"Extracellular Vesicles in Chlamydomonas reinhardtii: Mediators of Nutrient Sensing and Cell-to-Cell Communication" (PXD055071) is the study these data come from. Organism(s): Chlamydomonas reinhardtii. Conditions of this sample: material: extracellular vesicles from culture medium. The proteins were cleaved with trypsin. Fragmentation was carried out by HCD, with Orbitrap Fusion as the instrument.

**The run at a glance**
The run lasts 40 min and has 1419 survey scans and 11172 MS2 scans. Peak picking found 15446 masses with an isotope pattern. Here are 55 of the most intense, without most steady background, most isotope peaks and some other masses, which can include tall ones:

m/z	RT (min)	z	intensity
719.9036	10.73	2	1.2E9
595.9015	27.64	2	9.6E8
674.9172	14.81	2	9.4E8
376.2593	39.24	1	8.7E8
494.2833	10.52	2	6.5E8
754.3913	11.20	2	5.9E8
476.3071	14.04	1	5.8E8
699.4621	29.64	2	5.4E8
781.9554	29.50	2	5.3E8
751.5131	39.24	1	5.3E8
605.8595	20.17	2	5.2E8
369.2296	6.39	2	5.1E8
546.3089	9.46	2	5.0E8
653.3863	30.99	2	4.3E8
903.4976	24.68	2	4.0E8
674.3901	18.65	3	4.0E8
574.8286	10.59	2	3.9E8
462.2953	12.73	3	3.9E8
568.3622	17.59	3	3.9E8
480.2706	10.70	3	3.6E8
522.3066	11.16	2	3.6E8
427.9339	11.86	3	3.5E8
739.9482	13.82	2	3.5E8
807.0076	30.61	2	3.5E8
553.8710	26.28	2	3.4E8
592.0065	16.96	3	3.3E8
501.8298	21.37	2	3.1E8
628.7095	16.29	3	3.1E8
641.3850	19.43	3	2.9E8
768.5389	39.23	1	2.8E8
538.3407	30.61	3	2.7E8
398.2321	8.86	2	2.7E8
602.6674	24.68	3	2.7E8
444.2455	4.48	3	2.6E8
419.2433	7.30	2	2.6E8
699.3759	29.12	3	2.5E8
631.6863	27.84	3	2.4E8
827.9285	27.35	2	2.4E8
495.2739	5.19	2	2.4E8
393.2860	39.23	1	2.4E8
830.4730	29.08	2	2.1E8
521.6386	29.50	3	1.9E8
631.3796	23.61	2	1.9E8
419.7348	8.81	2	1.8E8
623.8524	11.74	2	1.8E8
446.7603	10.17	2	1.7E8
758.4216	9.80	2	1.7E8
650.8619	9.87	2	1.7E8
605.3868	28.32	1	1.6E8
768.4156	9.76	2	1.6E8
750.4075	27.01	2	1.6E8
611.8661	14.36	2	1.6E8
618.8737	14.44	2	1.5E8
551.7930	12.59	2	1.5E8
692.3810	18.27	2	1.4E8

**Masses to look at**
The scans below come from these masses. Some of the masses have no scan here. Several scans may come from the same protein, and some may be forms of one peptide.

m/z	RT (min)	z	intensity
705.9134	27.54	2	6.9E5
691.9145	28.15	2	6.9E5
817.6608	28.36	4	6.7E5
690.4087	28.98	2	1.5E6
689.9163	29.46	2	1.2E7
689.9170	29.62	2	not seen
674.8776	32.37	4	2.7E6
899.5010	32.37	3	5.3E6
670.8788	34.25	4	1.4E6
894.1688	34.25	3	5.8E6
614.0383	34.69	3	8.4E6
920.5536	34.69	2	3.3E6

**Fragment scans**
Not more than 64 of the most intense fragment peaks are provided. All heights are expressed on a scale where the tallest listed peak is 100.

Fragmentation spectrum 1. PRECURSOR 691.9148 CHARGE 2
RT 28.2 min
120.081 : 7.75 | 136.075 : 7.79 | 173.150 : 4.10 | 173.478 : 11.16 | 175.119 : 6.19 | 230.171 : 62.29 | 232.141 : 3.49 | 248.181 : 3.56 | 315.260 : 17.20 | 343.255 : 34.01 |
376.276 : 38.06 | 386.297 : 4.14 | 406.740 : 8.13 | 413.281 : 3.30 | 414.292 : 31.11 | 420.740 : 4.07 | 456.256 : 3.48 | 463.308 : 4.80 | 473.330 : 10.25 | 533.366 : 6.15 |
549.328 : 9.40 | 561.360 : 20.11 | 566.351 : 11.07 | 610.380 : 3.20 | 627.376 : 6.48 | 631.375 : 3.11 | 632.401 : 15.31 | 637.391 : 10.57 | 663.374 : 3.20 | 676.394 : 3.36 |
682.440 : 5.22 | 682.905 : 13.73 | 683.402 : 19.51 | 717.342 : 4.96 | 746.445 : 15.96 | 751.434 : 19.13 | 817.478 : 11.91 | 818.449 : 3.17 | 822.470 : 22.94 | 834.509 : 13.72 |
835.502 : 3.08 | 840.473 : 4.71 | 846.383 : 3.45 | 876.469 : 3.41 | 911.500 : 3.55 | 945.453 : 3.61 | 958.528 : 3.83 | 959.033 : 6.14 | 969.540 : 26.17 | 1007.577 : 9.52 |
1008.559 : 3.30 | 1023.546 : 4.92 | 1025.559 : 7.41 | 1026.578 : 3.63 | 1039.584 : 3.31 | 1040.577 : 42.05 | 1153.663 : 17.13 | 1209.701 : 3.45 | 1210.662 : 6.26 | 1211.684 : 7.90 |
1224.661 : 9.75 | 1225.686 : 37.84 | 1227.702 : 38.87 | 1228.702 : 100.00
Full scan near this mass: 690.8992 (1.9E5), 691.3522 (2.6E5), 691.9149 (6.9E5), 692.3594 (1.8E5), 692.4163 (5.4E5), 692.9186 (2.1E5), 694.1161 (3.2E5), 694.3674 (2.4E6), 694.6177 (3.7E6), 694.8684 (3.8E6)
Fragment annotation: 376.276 is y1+; 566.351 is y2+; 637.391 is y3+; 751.434 is y4+; 822.470 is y5+; 969.540 is y6+; 1040.577 is y7+; 343.255 is b1+; 414.292 is b2+; 561.360 is b3+; 632.401 is b4+; 746.445 is b5+; 817.478 is b6+; 549.328 is y2-NH3+; 1023.546 is y7-NH3+; 315.260 is a1+; 386.297 is a2+; 533.366 is a3+; 682.905 is precursor-H2O++; 683.402 is precursor-NH3++; 120.081 is imm F; 230.171 is whole tag
Proposed peptide: [+229.1629]-LAFANAW[+3.9949]K[+229.1629] - 90%
Protein: Flagellar associated protein (CHLRE_12g544450v5, A0A2K3D6N5)

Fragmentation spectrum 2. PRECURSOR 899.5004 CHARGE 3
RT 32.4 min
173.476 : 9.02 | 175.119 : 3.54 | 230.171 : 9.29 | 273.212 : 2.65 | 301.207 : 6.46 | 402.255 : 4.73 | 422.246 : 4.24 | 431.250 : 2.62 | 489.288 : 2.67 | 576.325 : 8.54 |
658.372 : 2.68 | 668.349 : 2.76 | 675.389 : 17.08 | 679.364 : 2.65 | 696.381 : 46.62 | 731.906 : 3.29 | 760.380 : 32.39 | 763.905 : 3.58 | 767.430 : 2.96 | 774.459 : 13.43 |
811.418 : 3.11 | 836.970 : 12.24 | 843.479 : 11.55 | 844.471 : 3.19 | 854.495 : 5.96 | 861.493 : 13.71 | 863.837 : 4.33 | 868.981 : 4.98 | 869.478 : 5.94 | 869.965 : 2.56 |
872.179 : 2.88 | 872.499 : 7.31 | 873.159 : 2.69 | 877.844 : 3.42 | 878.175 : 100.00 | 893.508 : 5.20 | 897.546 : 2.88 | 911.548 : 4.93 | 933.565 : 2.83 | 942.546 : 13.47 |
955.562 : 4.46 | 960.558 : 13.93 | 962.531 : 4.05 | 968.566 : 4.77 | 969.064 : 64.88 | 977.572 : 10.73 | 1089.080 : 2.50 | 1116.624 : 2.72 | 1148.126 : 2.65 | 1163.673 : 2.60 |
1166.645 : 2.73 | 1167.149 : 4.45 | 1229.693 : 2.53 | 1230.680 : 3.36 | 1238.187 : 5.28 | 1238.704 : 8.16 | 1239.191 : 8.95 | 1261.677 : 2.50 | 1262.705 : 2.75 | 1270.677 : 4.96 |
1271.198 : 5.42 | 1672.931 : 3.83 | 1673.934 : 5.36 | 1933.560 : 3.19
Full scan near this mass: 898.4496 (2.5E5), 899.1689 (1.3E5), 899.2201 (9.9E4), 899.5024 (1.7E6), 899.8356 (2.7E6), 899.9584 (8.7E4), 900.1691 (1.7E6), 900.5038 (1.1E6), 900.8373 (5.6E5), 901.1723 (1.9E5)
Fragment annotation: 175.119 is y1+; 760.380 is y6+; 763.905 is y10++; 868.981 is y12++; 301.207 is b1+; 402.255 is b2+; 489.288 is b3+; 576.325 is b4+; 675.389 is b5+; 774.459 is b6+; 861.493 is b7+; 960.558 is b8+; 911.548 is b13++; 969.064 is b14++; 1148.126 is b17++; 1261.677 is b19++; 696.381 is y6-CH4SO+; 731.906 is y10-CH4SO++; 1672.931 is y12-CH4SO+; 836.970 is y12-CH4SO++; 843.479 is b7-H2O+; 942.546 is b8-H2O+; 273.212 is a1+; 878.175 is precursor-CH4SO+++; 893.508 is precursor-H2O+++; 767.430 is FFK[+229.1629]D internal; 977.572 is PIFFK[+229.1629]D internal; 230.171 is whole tag; 869.478 is y12++ isotope; 1673.934 is y12-CH4SO+ isotope
Proposed peptide: [+229.1629]-ATSSVVSVPIFFK[+229.1629]DPM[+15.9949]NINR - 99%
Protein: Flagellar associated protein (CHLRE_12g544450v5, A0A2K3D6N5)

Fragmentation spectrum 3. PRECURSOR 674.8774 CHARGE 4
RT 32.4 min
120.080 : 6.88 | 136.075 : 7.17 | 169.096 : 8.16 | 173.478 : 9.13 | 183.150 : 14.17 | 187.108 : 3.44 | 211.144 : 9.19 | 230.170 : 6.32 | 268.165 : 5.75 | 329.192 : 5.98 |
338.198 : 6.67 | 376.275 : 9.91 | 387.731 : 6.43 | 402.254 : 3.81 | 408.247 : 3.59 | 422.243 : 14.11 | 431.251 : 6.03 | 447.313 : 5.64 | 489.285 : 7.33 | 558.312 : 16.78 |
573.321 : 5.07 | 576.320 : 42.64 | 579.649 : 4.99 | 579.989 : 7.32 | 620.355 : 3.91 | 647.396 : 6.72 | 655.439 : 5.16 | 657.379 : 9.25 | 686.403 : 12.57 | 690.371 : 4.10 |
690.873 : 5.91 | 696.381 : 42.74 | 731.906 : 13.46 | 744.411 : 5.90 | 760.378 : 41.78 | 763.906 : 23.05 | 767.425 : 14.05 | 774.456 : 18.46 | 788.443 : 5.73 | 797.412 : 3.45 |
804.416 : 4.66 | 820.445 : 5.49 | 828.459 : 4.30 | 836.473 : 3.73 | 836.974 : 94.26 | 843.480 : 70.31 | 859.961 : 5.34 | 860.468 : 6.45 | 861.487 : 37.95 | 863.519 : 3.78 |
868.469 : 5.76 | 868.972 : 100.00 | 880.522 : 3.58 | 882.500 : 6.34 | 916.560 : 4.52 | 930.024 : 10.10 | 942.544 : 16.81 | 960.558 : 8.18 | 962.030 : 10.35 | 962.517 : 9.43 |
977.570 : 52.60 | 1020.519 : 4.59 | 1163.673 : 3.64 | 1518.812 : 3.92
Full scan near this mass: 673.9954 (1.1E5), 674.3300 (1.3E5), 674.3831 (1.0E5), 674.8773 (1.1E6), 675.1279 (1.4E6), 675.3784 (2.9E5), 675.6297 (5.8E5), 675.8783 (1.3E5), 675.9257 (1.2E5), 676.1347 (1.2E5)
The same neutral mass as scan 2, at another charge and at about the same time. Shared peaks include scan 2's b3+, b4+, b6+, b7+, b8+, y6+, y10++ and y12++.
Fragment annotation: 760.378 is y6+; 690.371 is y9++; 763.906 is y10++; 820.445 is y11++; 868.972 is y12++; 579.649 is y12+++; 962.030 is y14++; 402.254 is b2+; 489.285 is b3+; 576.320 is b4+; 774.456 is b6+; 861.487 is b7+; 960.558 is b8+; 696.381 is y6-CH4SO+; 731.906 is y10-CH4SO++; 788.443 is y11-CH4SO++; 836.974 is y12-CH4SO++; 859.961 is y12-H2O++; 860.468 is y12-NH3++; 930.024 is y14-CH4SO++; 558.312 is b4-H2O+; 657.379 is b5-H2O+; 843.480 is b7-H2O+; 942.544 is b8-H2O+; 169.096 is SV-H2O internal; 183.150 is PI-CO internal; 187.108 is SV internal; 211.144 is PI internal; 767.425 is FFK[+229.1629]D internal; 977.570 is PIFFK[+229.1629]D internal; 120.080 is imm F; 230.170 is whole tag; 579.989 is y12+++ isotope; 690.873 is y9++ isotope
Proposed peptide: [+229.1629]-ATSSVVSVPIFFK[+229.1629]DPM[+15.9949]NINR - 99%
Protein: Flagellar associated protein (CHLRE_12g544450v5, A0A2K3D6N5)

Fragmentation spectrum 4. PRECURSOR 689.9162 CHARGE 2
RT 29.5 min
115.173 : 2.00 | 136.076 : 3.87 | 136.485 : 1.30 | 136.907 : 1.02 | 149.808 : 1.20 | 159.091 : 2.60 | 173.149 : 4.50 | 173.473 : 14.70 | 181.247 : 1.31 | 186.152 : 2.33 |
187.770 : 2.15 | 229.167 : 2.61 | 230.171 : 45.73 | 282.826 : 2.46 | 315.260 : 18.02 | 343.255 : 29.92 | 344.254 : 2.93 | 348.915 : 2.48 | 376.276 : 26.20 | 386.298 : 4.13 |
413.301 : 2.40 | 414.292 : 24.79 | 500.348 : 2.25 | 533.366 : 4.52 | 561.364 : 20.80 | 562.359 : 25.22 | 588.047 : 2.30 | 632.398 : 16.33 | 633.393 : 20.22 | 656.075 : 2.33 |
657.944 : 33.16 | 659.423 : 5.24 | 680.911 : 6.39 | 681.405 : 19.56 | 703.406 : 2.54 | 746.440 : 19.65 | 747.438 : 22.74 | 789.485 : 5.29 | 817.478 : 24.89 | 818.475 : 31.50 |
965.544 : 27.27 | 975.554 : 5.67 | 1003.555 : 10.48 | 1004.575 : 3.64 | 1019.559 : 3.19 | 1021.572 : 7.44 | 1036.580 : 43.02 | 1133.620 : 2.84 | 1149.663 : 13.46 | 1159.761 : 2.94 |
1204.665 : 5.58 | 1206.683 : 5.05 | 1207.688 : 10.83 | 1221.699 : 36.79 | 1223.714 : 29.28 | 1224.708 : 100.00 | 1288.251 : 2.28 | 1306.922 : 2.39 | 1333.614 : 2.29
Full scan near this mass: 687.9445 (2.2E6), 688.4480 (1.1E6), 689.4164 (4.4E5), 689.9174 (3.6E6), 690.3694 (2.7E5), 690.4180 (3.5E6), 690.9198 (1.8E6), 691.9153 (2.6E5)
Relative to scan 1, the neutral mass is about 4.00 Da lighter. The peaks in common include scan 1's b1+, b2+, b3+, b4+, b5+, b6+ and y1+. Moved by the same mass: scan 1's y2+ to 562.359, y3+ to 633.393, y4+ to 747.438, y5+ to 818.475, y6+ to 965.544.
Fragment annotation: 376.276 is y1+; 562.359 is y2+; 633.393 is y3+; 747.438 is y4+; 818.475 is y5+; 965.544 is y6+; 1036.580 is y7+; 343.255 is b1+; 414.292 is b2+; 561.364 is b3+; 632.398 is b4+; 746.440 is b5+; 817.478 is b6+; 1003.555 is b7+; 1019.559 is y7-NH3+; 315.260 is a1+; 386.298 is a2+; 533.366 is a3+; 789.485 is a6+; 680.911 is precursor-H2O++; 681.405 is precursor-NH3++; 159.091 is imm W; 230.171 is whole tag
Proposed peptide: [+229.1629]-LAFANAWK[+229.1629] - 99%
Protein: Flagellar associated protein (CHLRE_12g544450v5, A0A2K3D6N5)

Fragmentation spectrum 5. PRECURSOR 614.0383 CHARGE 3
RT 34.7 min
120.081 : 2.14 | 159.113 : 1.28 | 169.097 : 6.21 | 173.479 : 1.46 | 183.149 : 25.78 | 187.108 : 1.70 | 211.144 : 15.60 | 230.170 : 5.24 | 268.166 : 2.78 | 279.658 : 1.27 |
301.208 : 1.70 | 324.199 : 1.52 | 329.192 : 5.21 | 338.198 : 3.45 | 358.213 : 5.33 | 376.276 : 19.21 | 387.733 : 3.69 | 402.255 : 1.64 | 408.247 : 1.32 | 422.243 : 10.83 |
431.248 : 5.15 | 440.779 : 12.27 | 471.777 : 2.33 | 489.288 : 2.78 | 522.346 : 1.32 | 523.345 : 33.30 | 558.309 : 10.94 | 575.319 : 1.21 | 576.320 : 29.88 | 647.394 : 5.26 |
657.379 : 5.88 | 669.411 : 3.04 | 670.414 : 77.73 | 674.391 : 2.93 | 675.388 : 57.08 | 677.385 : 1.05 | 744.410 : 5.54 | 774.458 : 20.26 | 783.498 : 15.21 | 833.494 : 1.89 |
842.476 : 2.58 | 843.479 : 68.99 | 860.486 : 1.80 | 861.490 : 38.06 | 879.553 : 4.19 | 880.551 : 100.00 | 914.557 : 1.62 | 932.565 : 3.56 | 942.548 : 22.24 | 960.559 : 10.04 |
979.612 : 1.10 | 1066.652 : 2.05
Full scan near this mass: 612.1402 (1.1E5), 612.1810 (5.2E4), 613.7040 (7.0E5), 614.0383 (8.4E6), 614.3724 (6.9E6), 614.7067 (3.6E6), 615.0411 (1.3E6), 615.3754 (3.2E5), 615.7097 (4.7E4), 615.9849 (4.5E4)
Against scan 2, this peptide measures about 856.39 Da lighter. Recurring here: scan 2's b1+, b2+, b3+, b4+, b5+, b6+, b7+ and b8+. Shifted by that mass, divided by the ion's charge: that scan's y12++ to 440.779 (y5++ here).
Fragment annotation: 376.276 is y1+; 523.345 is y2+; 670.414 is y3+; 783.498 is y4+; 880.551 is y5+; 440.779 is y5++; 979.612 is y6+; 1066.652 is y7+; 301.208 is b1+; 402.255 is b2+; 489.288 is b3+; 576.320 is b4+; 675.388 is b5+; 774.458 is b6+; 861.490 is b7+; 960.559 is b8+; 558.309 is b4-H2O+; 657.379 is b5-H2O+; 843.479 is b7-H2O+; 942.548 is b8-H2O+; 647.394 is a5+; 833.494 is a7+; 932.565 is a8+; 159.113 is SV-CO internal; 169.097 is SV-H2O internal; 183.149 is PI-CO internal; 187.108 is SV internal; 211.144 is PI internal; 358.213 is PIF internal; 120.081 is imm F; 230.170 is whole tag
Proposed peptide: [+229.1629]-ATSSVVSVPIFFK[+229.1629] - 99%
Protein: Flagellar associated protein (CHLRE_12g544450v5, A0A2K3D6N5)

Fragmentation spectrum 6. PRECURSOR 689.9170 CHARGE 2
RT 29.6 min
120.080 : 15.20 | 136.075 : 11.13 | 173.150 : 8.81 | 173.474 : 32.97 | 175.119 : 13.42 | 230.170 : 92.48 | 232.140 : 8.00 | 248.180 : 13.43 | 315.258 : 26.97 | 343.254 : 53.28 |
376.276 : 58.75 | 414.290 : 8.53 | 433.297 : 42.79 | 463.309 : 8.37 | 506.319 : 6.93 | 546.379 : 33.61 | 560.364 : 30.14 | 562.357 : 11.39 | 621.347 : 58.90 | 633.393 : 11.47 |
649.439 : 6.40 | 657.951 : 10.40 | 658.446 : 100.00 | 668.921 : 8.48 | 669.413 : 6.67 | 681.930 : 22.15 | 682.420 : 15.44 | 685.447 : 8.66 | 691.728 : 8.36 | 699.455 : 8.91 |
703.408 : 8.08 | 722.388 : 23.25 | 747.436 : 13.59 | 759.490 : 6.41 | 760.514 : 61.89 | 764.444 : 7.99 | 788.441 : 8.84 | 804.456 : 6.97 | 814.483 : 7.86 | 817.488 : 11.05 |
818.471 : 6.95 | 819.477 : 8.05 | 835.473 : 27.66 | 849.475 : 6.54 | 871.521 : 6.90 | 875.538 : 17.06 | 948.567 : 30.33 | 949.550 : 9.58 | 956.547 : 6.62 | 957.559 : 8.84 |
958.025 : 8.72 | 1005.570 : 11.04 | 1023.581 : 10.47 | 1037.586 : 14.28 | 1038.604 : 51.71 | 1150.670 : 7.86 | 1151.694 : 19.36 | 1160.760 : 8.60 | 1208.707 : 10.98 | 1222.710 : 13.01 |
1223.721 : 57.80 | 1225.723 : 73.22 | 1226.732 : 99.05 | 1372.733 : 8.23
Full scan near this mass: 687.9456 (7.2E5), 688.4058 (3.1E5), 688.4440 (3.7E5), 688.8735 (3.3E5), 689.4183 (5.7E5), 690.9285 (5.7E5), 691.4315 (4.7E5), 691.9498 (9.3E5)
Same precursor as scan 4 and at about the same time. The peaks in common include that scan's b1+, b2+, y1+, y2+, y3+, y4+ and y5+.
Fragment annotation: 376.276 is y1+; 562.357 is y2+; 633.393 is y3+; 747.436 is y4+; 818.471 is y5+; 343.254 is b1+; 414.290 is b2+; 315.258 is a1+; 120.080 is imm F; 230.170 is whole tag
Proposed peptide: [+229.1629]-LAFANAWK[+229.1629] - 99%
Protein: Flagellar associated protein (CHLRE_12g544450v5, A0A2K3D6N5)

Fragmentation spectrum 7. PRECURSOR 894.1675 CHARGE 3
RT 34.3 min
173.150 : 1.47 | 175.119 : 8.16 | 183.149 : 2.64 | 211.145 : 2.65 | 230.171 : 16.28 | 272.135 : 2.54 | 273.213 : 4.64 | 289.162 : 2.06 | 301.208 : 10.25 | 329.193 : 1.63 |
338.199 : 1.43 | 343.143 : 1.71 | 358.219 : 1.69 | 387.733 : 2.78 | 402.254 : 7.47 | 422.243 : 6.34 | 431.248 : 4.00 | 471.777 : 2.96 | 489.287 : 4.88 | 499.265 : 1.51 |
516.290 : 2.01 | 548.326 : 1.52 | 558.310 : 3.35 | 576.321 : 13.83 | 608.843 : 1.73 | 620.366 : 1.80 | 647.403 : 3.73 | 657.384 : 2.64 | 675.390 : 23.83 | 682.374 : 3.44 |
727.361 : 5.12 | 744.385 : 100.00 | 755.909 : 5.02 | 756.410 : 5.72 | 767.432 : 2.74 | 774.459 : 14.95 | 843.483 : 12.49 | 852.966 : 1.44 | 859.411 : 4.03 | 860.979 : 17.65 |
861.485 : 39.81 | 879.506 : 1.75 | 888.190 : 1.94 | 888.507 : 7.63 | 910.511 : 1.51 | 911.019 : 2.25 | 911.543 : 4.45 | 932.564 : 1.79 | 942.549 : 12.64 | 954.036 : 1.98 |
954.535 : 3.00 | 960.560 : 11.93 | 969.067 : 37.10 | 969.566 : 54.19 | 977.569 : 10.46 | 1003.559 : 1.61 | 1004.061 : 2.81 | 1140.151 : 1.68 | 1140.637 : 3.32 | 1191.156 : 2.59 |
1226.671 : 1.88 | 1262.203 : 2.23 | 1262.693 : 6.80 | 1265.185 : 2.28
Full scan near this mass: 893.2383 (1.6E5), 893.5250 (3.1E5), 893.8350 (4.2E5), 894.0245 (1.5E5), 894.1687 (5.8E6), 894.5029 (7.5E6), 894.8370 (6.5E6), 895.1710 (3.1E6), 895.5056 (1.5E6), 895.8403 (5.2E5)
Relative to scan 2, the neutral mass is about 16.00 Da lighter. Shared peaks include that scan's b4+, b5+, b6+, b7+, b8+, b13++, b14++ and y1+. Moved by the same mass, divided by the ion's charge: scan 2's y6+ to 744.385, y10++ to 755.909, y12++ to 860.979.
Fragment annotation: 175.119 is y1+; 289.162 is y2+; 516.290 is y4+; 744.385 is y6+; 859.411 is y7+; 608.843 is y8++; 682.374 is y9++; 755.909 is y10++; 860.979 is y12++; 910.511 is y13++; 954.036 is y14++; 1003.559 is y15++; 301.208 is b1+; 402.254 is b2+; 489.287 is b3+; 576.321 is b4+; 675.390 is b5+; 774.459 is b6+; 861.485 is b7+; 960.560 is b8+; 911.543 is b13++; 969.067 is b14++; 272.135 is y2-NH3+; 499.265 is y4-NH3+; 727.361 is y6-NH3+; 558.310 is b4-H2O+; 657.384 is b5-H2O+; 843.483 is b7-H2O+; 942.549 is b8-H2O+; 273.213 is a1+; 548.326 is a4+; 932.564 is a8+; 888.507 is precursor-NH3+++; 183.149 is PI-CO internal; 211.145 is PI internal; 343.143 is PMN internal; 620.366 is FK[+229.1629]D internal; 767.432 is FFK[+229.1629]D internal; 977.569 is PIFFK[+229.1629]D internal; 230.171 is whole tag; 756.410 is y10++ isotope; 911.019 is y13++ isotope; 954.535 is y14++ isotope; 969.566 is b14++ isotope; 1004.061 is y15++ isotope
Proposed peptide: [+229.1629]-ATSSVVSVPIFFK[+229.1629]DPMNINR - 99%
Protein: Flagellar associated protein (CHLRE_12g544450v5, A0A2K3D6N5)

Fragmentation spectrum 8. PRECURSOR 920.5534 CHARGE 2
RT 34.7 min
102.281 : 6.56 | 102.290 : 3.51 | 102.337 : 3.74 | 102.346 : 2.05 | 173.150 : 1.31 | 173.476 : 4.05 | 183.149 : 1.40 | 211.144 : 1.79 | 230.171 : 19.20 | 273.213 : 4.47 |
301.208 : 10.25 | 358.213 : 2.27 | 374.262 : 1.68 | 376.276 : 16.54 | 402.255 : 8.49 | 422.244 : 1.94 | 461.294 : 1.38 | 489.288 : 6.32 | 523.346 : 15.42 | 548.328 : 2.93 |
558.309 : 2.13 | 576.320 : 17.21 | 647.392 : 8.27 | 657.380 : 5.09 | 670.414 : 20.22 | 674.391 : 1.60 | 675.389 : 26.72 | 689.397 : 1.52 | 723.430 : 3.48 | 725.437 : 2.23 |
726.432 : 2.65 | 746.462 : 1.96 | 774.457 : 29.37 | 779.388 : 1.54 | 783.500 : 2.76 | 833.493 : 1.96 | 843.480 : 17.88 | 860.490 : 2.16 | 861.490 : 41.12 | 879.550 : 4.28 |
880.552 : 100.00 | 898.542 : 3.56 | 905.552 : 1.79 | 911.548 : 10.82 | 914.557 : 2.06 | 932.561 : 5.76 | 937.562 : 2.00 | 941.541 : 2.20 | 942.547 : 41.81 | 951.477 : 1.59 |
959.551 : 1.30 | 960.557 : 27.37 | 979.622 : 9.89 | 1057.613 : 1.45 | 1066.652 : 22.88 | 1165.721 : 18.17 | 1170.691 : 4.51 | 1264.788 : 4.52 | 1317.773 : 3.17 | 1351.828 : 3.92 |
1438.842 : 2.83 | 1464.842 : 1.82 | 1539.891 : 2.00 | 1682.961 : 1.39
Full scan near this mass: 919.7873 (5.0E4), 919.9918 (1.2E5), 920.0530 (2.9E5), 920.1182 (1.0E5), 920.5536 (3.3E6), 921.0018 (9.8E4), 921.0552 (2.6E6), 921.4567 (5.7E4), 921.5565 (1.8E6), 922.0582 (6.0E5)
Same neutral mass as scan 5, in a different charge state and at about the same time. Shared peaks include that scan's b8+, y1+, y2+, y3+, y4+, y5+, y6+ and y7+.
Fragment annotation: 376.276 is y1+; 523.346 is y2+; 670.414 is y3+; 783.500 is y4+; 880.552 is y5+; 979.622 is y6+; 1066.652 is y7+; 1165.721 is y8+; 1264.788 is y9+; 1351.828 is y10+; 1438.842 is y11+; 1539.891 is y12+; 301.208 is b1+; 402.255 is b2+; 489.288 is b3+; 576.320 is b4+; 675.389 is b5+; 774.457 is b6+; 861.490 is b7+; 960.557 is b8+; 1057.613 is b9+; 1170.691 is b10+; 1317.773 is b11+; 1464.842 is b12+; 558.309 is b4-H2O+; 657.380 is b5-H2O+; 843.480 is b7-H2O+; 942.547 is b8-H2O+; 273.213 is a1+; 374.262 is a2+; 461.294 is a3+; 548.328 is a4+; 647.392 is a5+; 746.462 is a6+; 833.493 is a7+; 932.561 is a8+; 911.548 is precursor-H2O++; 183.149 is PI-CO internal; 211.144 is PI internal; 358.213 is PIF internal; 230.171 is whole tag
Proposed peptide: [+229.1629]-ATSSVVSVPIFFK[+229.1629] - 99%
Protein: Flagellar associated protein (CHLRE_12g544450v5, A0A2K3D6N5)

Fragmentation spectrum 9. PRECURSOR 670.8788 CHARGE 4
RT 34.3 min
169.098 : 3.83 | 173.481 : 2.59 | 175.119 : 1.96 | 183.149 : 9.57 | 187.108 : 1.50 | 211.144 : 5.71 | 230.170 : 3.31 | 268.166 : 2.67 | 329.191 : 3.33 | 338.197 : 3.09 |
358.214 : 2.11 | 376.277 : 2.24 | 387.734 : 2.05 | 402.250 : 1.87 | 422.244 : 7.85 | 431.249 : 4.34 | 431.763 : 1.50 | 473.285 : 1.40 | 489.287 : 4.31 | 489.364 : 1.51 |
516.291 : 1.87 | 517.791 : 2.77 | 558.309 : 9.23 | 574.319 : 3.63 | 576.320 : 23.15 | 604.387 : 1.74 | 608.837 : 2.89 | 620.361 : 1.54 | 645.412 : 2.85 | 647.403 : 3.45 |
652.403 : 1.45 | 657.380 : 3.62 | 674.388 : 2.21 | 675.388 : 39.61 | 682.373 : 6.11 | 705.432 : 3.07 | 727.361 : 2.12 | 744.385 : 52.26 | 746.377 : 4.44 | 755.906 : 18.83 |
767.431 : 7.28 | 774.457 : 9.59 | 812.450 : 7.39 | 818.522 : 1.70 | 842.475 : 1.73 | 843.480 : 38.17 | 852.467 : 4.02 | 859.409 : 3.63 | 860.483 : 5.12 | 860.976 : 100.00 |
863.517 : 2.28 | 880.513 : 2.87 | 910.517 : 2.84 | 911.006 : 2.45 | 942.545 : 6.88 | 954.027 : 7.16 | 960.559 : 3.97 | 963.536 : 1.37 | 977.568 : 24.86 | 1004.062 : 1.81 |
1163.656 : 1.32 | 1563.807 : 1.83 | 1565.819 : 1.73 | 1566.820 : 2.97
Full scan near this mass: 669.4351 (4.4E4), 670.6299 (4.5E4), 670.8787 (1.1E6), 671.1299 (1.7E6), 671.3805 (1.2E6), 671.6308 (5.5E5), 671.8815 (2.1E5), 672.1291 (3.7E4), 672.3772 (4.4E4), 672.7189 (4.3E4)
Same neutral mass as scan 7, at another charge and at about the same time. The peaks in common include scan 7's y6+, y7+, y8++, y9++, y10++, y12++, y13++ and y14++.
Fragment annotation: 175.119 is y1+; 516.291 is y4+; 744.385 is y6+; 859.409 is y7+; 608.837 is y8++; 682.373 is y9++; 755.906 is y10++; 812.450 is y11++; 860.976 is y12++; 574.319 is y12+++; 910.517 is y13++; 954.027 is y14++; 489.287 is b3+; 576.320 is b4+; 675.388 is b5+; 774.457 is b6+; 960.559 is b8+; 727.361 is y6-NH3+; 852.467 is y12-NH3++; 558.309 is b4-H2O+; 657.380 is b5-H2O+; 843.480 is b7-H2O+; 942.545 is b8-H2O+; 169.098 is SV-H2O internal; 183.149 is PI-CO internal; 187.108 is SV internal; 211.144 is PI internal; 358.214 is PIF internal; 620.361 is FK[+229.1629]D internal; 652.403 is FFK[+229.1629] internal; 767.431 is FFK[+229.1629]D internal; 977.568 is PIFFK[+229.1629]D internal; 230.170 is whole tag
Proposed peptide: [+229.1629]-ATSSVVSVPIFFK[+229.1629]DPMNINR - 99%
Protein: Flagellar associated protein (CHLRE_12g544450v5, A0A2K3D6N5)

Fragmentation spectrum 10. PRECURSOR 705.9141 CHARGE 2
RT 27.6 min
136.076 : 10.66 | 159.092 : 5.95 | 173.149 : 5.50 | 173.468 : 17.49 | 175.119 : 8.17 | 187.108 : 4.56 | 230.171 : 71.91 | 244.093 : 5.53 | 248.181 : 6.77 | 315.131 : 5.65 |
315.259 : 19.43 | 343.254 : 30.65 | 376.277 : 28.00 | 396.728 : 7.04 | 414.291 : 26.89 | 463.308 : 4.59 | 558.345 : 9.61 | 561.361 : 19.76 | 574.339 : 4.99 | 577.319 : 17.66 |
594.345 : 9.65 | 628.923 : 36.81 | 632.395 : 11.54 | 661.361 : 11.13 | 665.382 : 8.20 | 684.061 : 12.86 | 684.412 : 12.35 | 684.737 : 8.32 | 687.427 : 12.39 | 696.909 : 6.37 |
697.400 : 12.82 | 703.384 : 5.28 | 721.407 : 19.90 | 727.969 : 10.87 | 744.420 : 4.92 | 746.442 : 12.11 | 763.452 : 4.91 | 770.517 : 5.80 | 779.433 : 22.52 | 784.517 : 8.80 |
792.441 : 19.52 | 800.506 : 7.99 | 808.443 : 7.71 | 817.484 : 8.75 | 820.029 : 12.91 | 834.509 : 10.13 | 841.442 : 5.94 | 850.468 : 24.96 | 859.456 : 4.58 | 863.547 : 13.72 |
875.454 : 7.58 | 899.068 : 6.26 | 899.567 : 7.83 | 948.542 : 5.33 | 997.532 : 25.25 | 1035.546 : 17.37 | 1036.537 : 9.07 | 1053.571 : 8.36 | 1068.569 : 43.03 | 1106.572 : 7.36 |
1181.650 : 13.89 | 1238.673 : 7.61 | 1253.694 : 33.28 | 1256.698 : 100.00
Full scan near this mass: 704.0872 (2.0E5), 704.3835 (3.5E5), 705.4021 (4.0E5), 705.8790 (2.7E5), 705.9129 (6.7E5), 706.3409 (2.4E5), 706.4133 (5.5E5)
Relative to scan 6, the neutral mass is about 31.99 Da heavier. Recurring here: that scan's b1+, b2+ and y1+. Shifted by that mass: that scan's y2+ to 594.345, y3+ to 665.382, y4+ to 779.433, y5+ to 850.468.
Fragment annotation: 376.277 is y1+; 594.345 is y2+; 665.382 is y3+; 779.433 is y4+; 850.468 is y5+; 997.532 is y6+; 1068.569 is y7+; 343.254 is b1+; 414.291 is b2+; 561.361 is b3+; 632.395 is b4+; 746.442 is b5+; 817.484 is b6+; 1035.546 is b7+; 577.319 is y2-NH3+; 315.259 is a1+; 696.909 is precursor-H2O++; 697.400 is precursor-NH3++; 159.092 is imm W; 230.171 is whole tag
Proposed peptide: [+229.1629]-LAFANAW[+31.9898]K[+229.1629] - 90%
Protein: Flagellar associated protein (CHLRE_12g544450v5, A0A2K3D6N5)

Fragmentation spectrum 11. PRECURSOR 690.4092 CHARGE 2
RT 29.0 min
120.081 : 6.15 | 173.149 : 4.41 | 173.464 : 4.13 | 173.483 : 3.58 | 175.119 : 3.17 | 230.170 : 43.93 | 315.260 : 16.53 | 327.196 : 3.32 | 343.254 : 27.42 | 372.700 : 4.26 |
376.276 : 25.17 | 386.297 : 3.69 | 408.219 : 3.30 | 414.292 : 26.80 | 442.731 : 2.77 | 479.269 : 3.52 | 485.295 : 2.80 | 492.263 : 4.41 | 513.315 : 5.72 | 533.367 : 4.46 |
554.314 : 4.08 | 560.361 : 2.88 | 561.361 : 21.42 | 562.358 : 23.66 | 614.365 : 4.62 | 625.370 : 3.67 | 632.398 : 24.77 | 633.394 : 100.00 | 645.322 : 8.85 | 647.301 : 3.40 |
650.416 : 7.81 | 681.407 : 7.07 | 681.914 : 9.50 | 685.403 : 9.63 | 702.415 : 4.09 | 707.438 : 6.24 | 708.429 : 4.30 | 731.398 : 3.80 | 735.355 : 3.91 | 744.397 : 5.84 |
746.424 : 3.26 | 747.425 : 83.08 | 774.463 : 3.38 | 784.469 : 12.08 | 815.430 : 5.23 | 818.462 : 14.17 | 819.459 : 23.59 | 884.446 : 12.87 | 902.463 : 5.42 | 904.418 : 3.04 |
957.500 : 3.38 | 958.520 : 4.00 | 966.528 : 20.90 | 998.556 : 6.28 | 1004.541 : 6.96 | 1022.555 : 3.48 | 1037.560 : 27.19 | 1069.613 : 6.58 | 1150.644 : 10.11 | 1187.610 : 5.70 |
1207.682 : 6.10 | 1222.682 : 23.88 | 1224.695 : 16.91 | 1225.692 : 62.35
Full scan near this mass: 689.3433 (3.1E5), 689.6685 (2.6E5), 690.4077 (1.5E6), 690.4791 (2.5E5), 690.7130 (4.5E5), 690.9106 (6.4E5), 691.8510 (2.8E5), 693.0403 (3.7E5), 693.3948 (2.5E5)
Relative to scan 6, the neutral mass is about 0.98 Da heavier. Shared peaks include scan 6's b1+, b2+, y1+, y2+ and y3+. Shifted by that mass: that scan's y5+ to 819.459.
Fragment annotation: 376.276 is y1+; 562.358 is y2+; 633.394 is y3+; 819.459 is y5+; 966.528 is y6+; 1037.560 is y7+; 343.254 is b1+; 414.292 is b2+; 561.361 is b3+; 632.398 is b4+; 747.425 is b5+; 818.462 is b6+; 1004.541 is b7+; 731.398 is y4-NH3+; 315.260 is a1+; 386.297 is a2+; 533.367 is a3+; 681.407 is precursor-H2O++; 120.081 is imm F; 230.170 is whole tag; 681.914 is precursor-H2O++ isotope
Proposed peptide: [+229.1629]-LAFAN[+0.9840]AWK[+229.1629] - 99%
Protein: Flagellar associated protein (CHLRE_12g544450v5, A0A2K3D6N5)

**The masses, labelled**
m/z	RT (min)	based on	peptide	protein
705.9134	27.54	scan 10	[+229.1629]-LAFANAW[+31.9898]K[+229.1629]	Flagellar associated protein (A0A2K3D6N5)
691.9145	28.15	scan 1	[+229.1629]-LAFANAW[+3.9949]K[+229.1629]	Flagellar associated protein (A0A2K3D6N5)
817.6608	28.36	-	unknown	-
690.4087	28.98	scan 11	[+229.1629]-LAFAN[+0.9840]AWK[+229.1629]	Flagellar associated protein (A0A2K3D6N5)
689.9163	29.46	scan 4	[+229.1629]-LAFANAWK[+229.1629]	Flagellar associated protein (A0A2K3D6N5)
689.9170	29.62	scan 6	[+229.1629]-LAFANAWK[+229.1629]	Flagellar associated protein (A0A2K3D6N5)
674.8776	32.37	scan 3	[+229.1629]-ATSSVVSVPIFFK[+229.1629]DPM[+15.9949]NINR	Flagellar associated protein (A0A2K3D6N5)
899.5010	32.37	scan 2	[+229.1629]-ATSSVVSVPIFFK[+229.1629]DPM[+15.9949]NINR	Flagellar associated protein (A0A2K3D6N5)
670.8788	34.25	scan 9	[+229.1629]-ATSSVVSVPIFFK[+229.1629]DPMNINR	Flagellar associated protein (A0A2K3D6N5)
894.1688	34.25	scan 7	[+229.1629]-ATSSVVSVPIFFK[+229.1629]DPMNINR	Flagellar associated protein (A0A2K3D6N5)
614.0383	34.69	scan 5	[+229.1629]-ATSSVVSVPIFFK[+229.1629]	Flagellar associated protein (A0A2K3D6N5)
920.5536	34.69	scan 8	[+229.1629]-ATSSVVSVPIFFK[+229.1629]	Flagellar associated protein (A0A2K3D6N5)

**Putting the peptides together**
- Scans 1, 2, 3, 4, 5, 6, 7, 8, 9, 10 and 11: 3 peptides of Flagellar associated protein (CHLRE_12g544450v5, A0A2K3D6N5). These scans cover residues 350-357 and 632-651 of its 784 residues.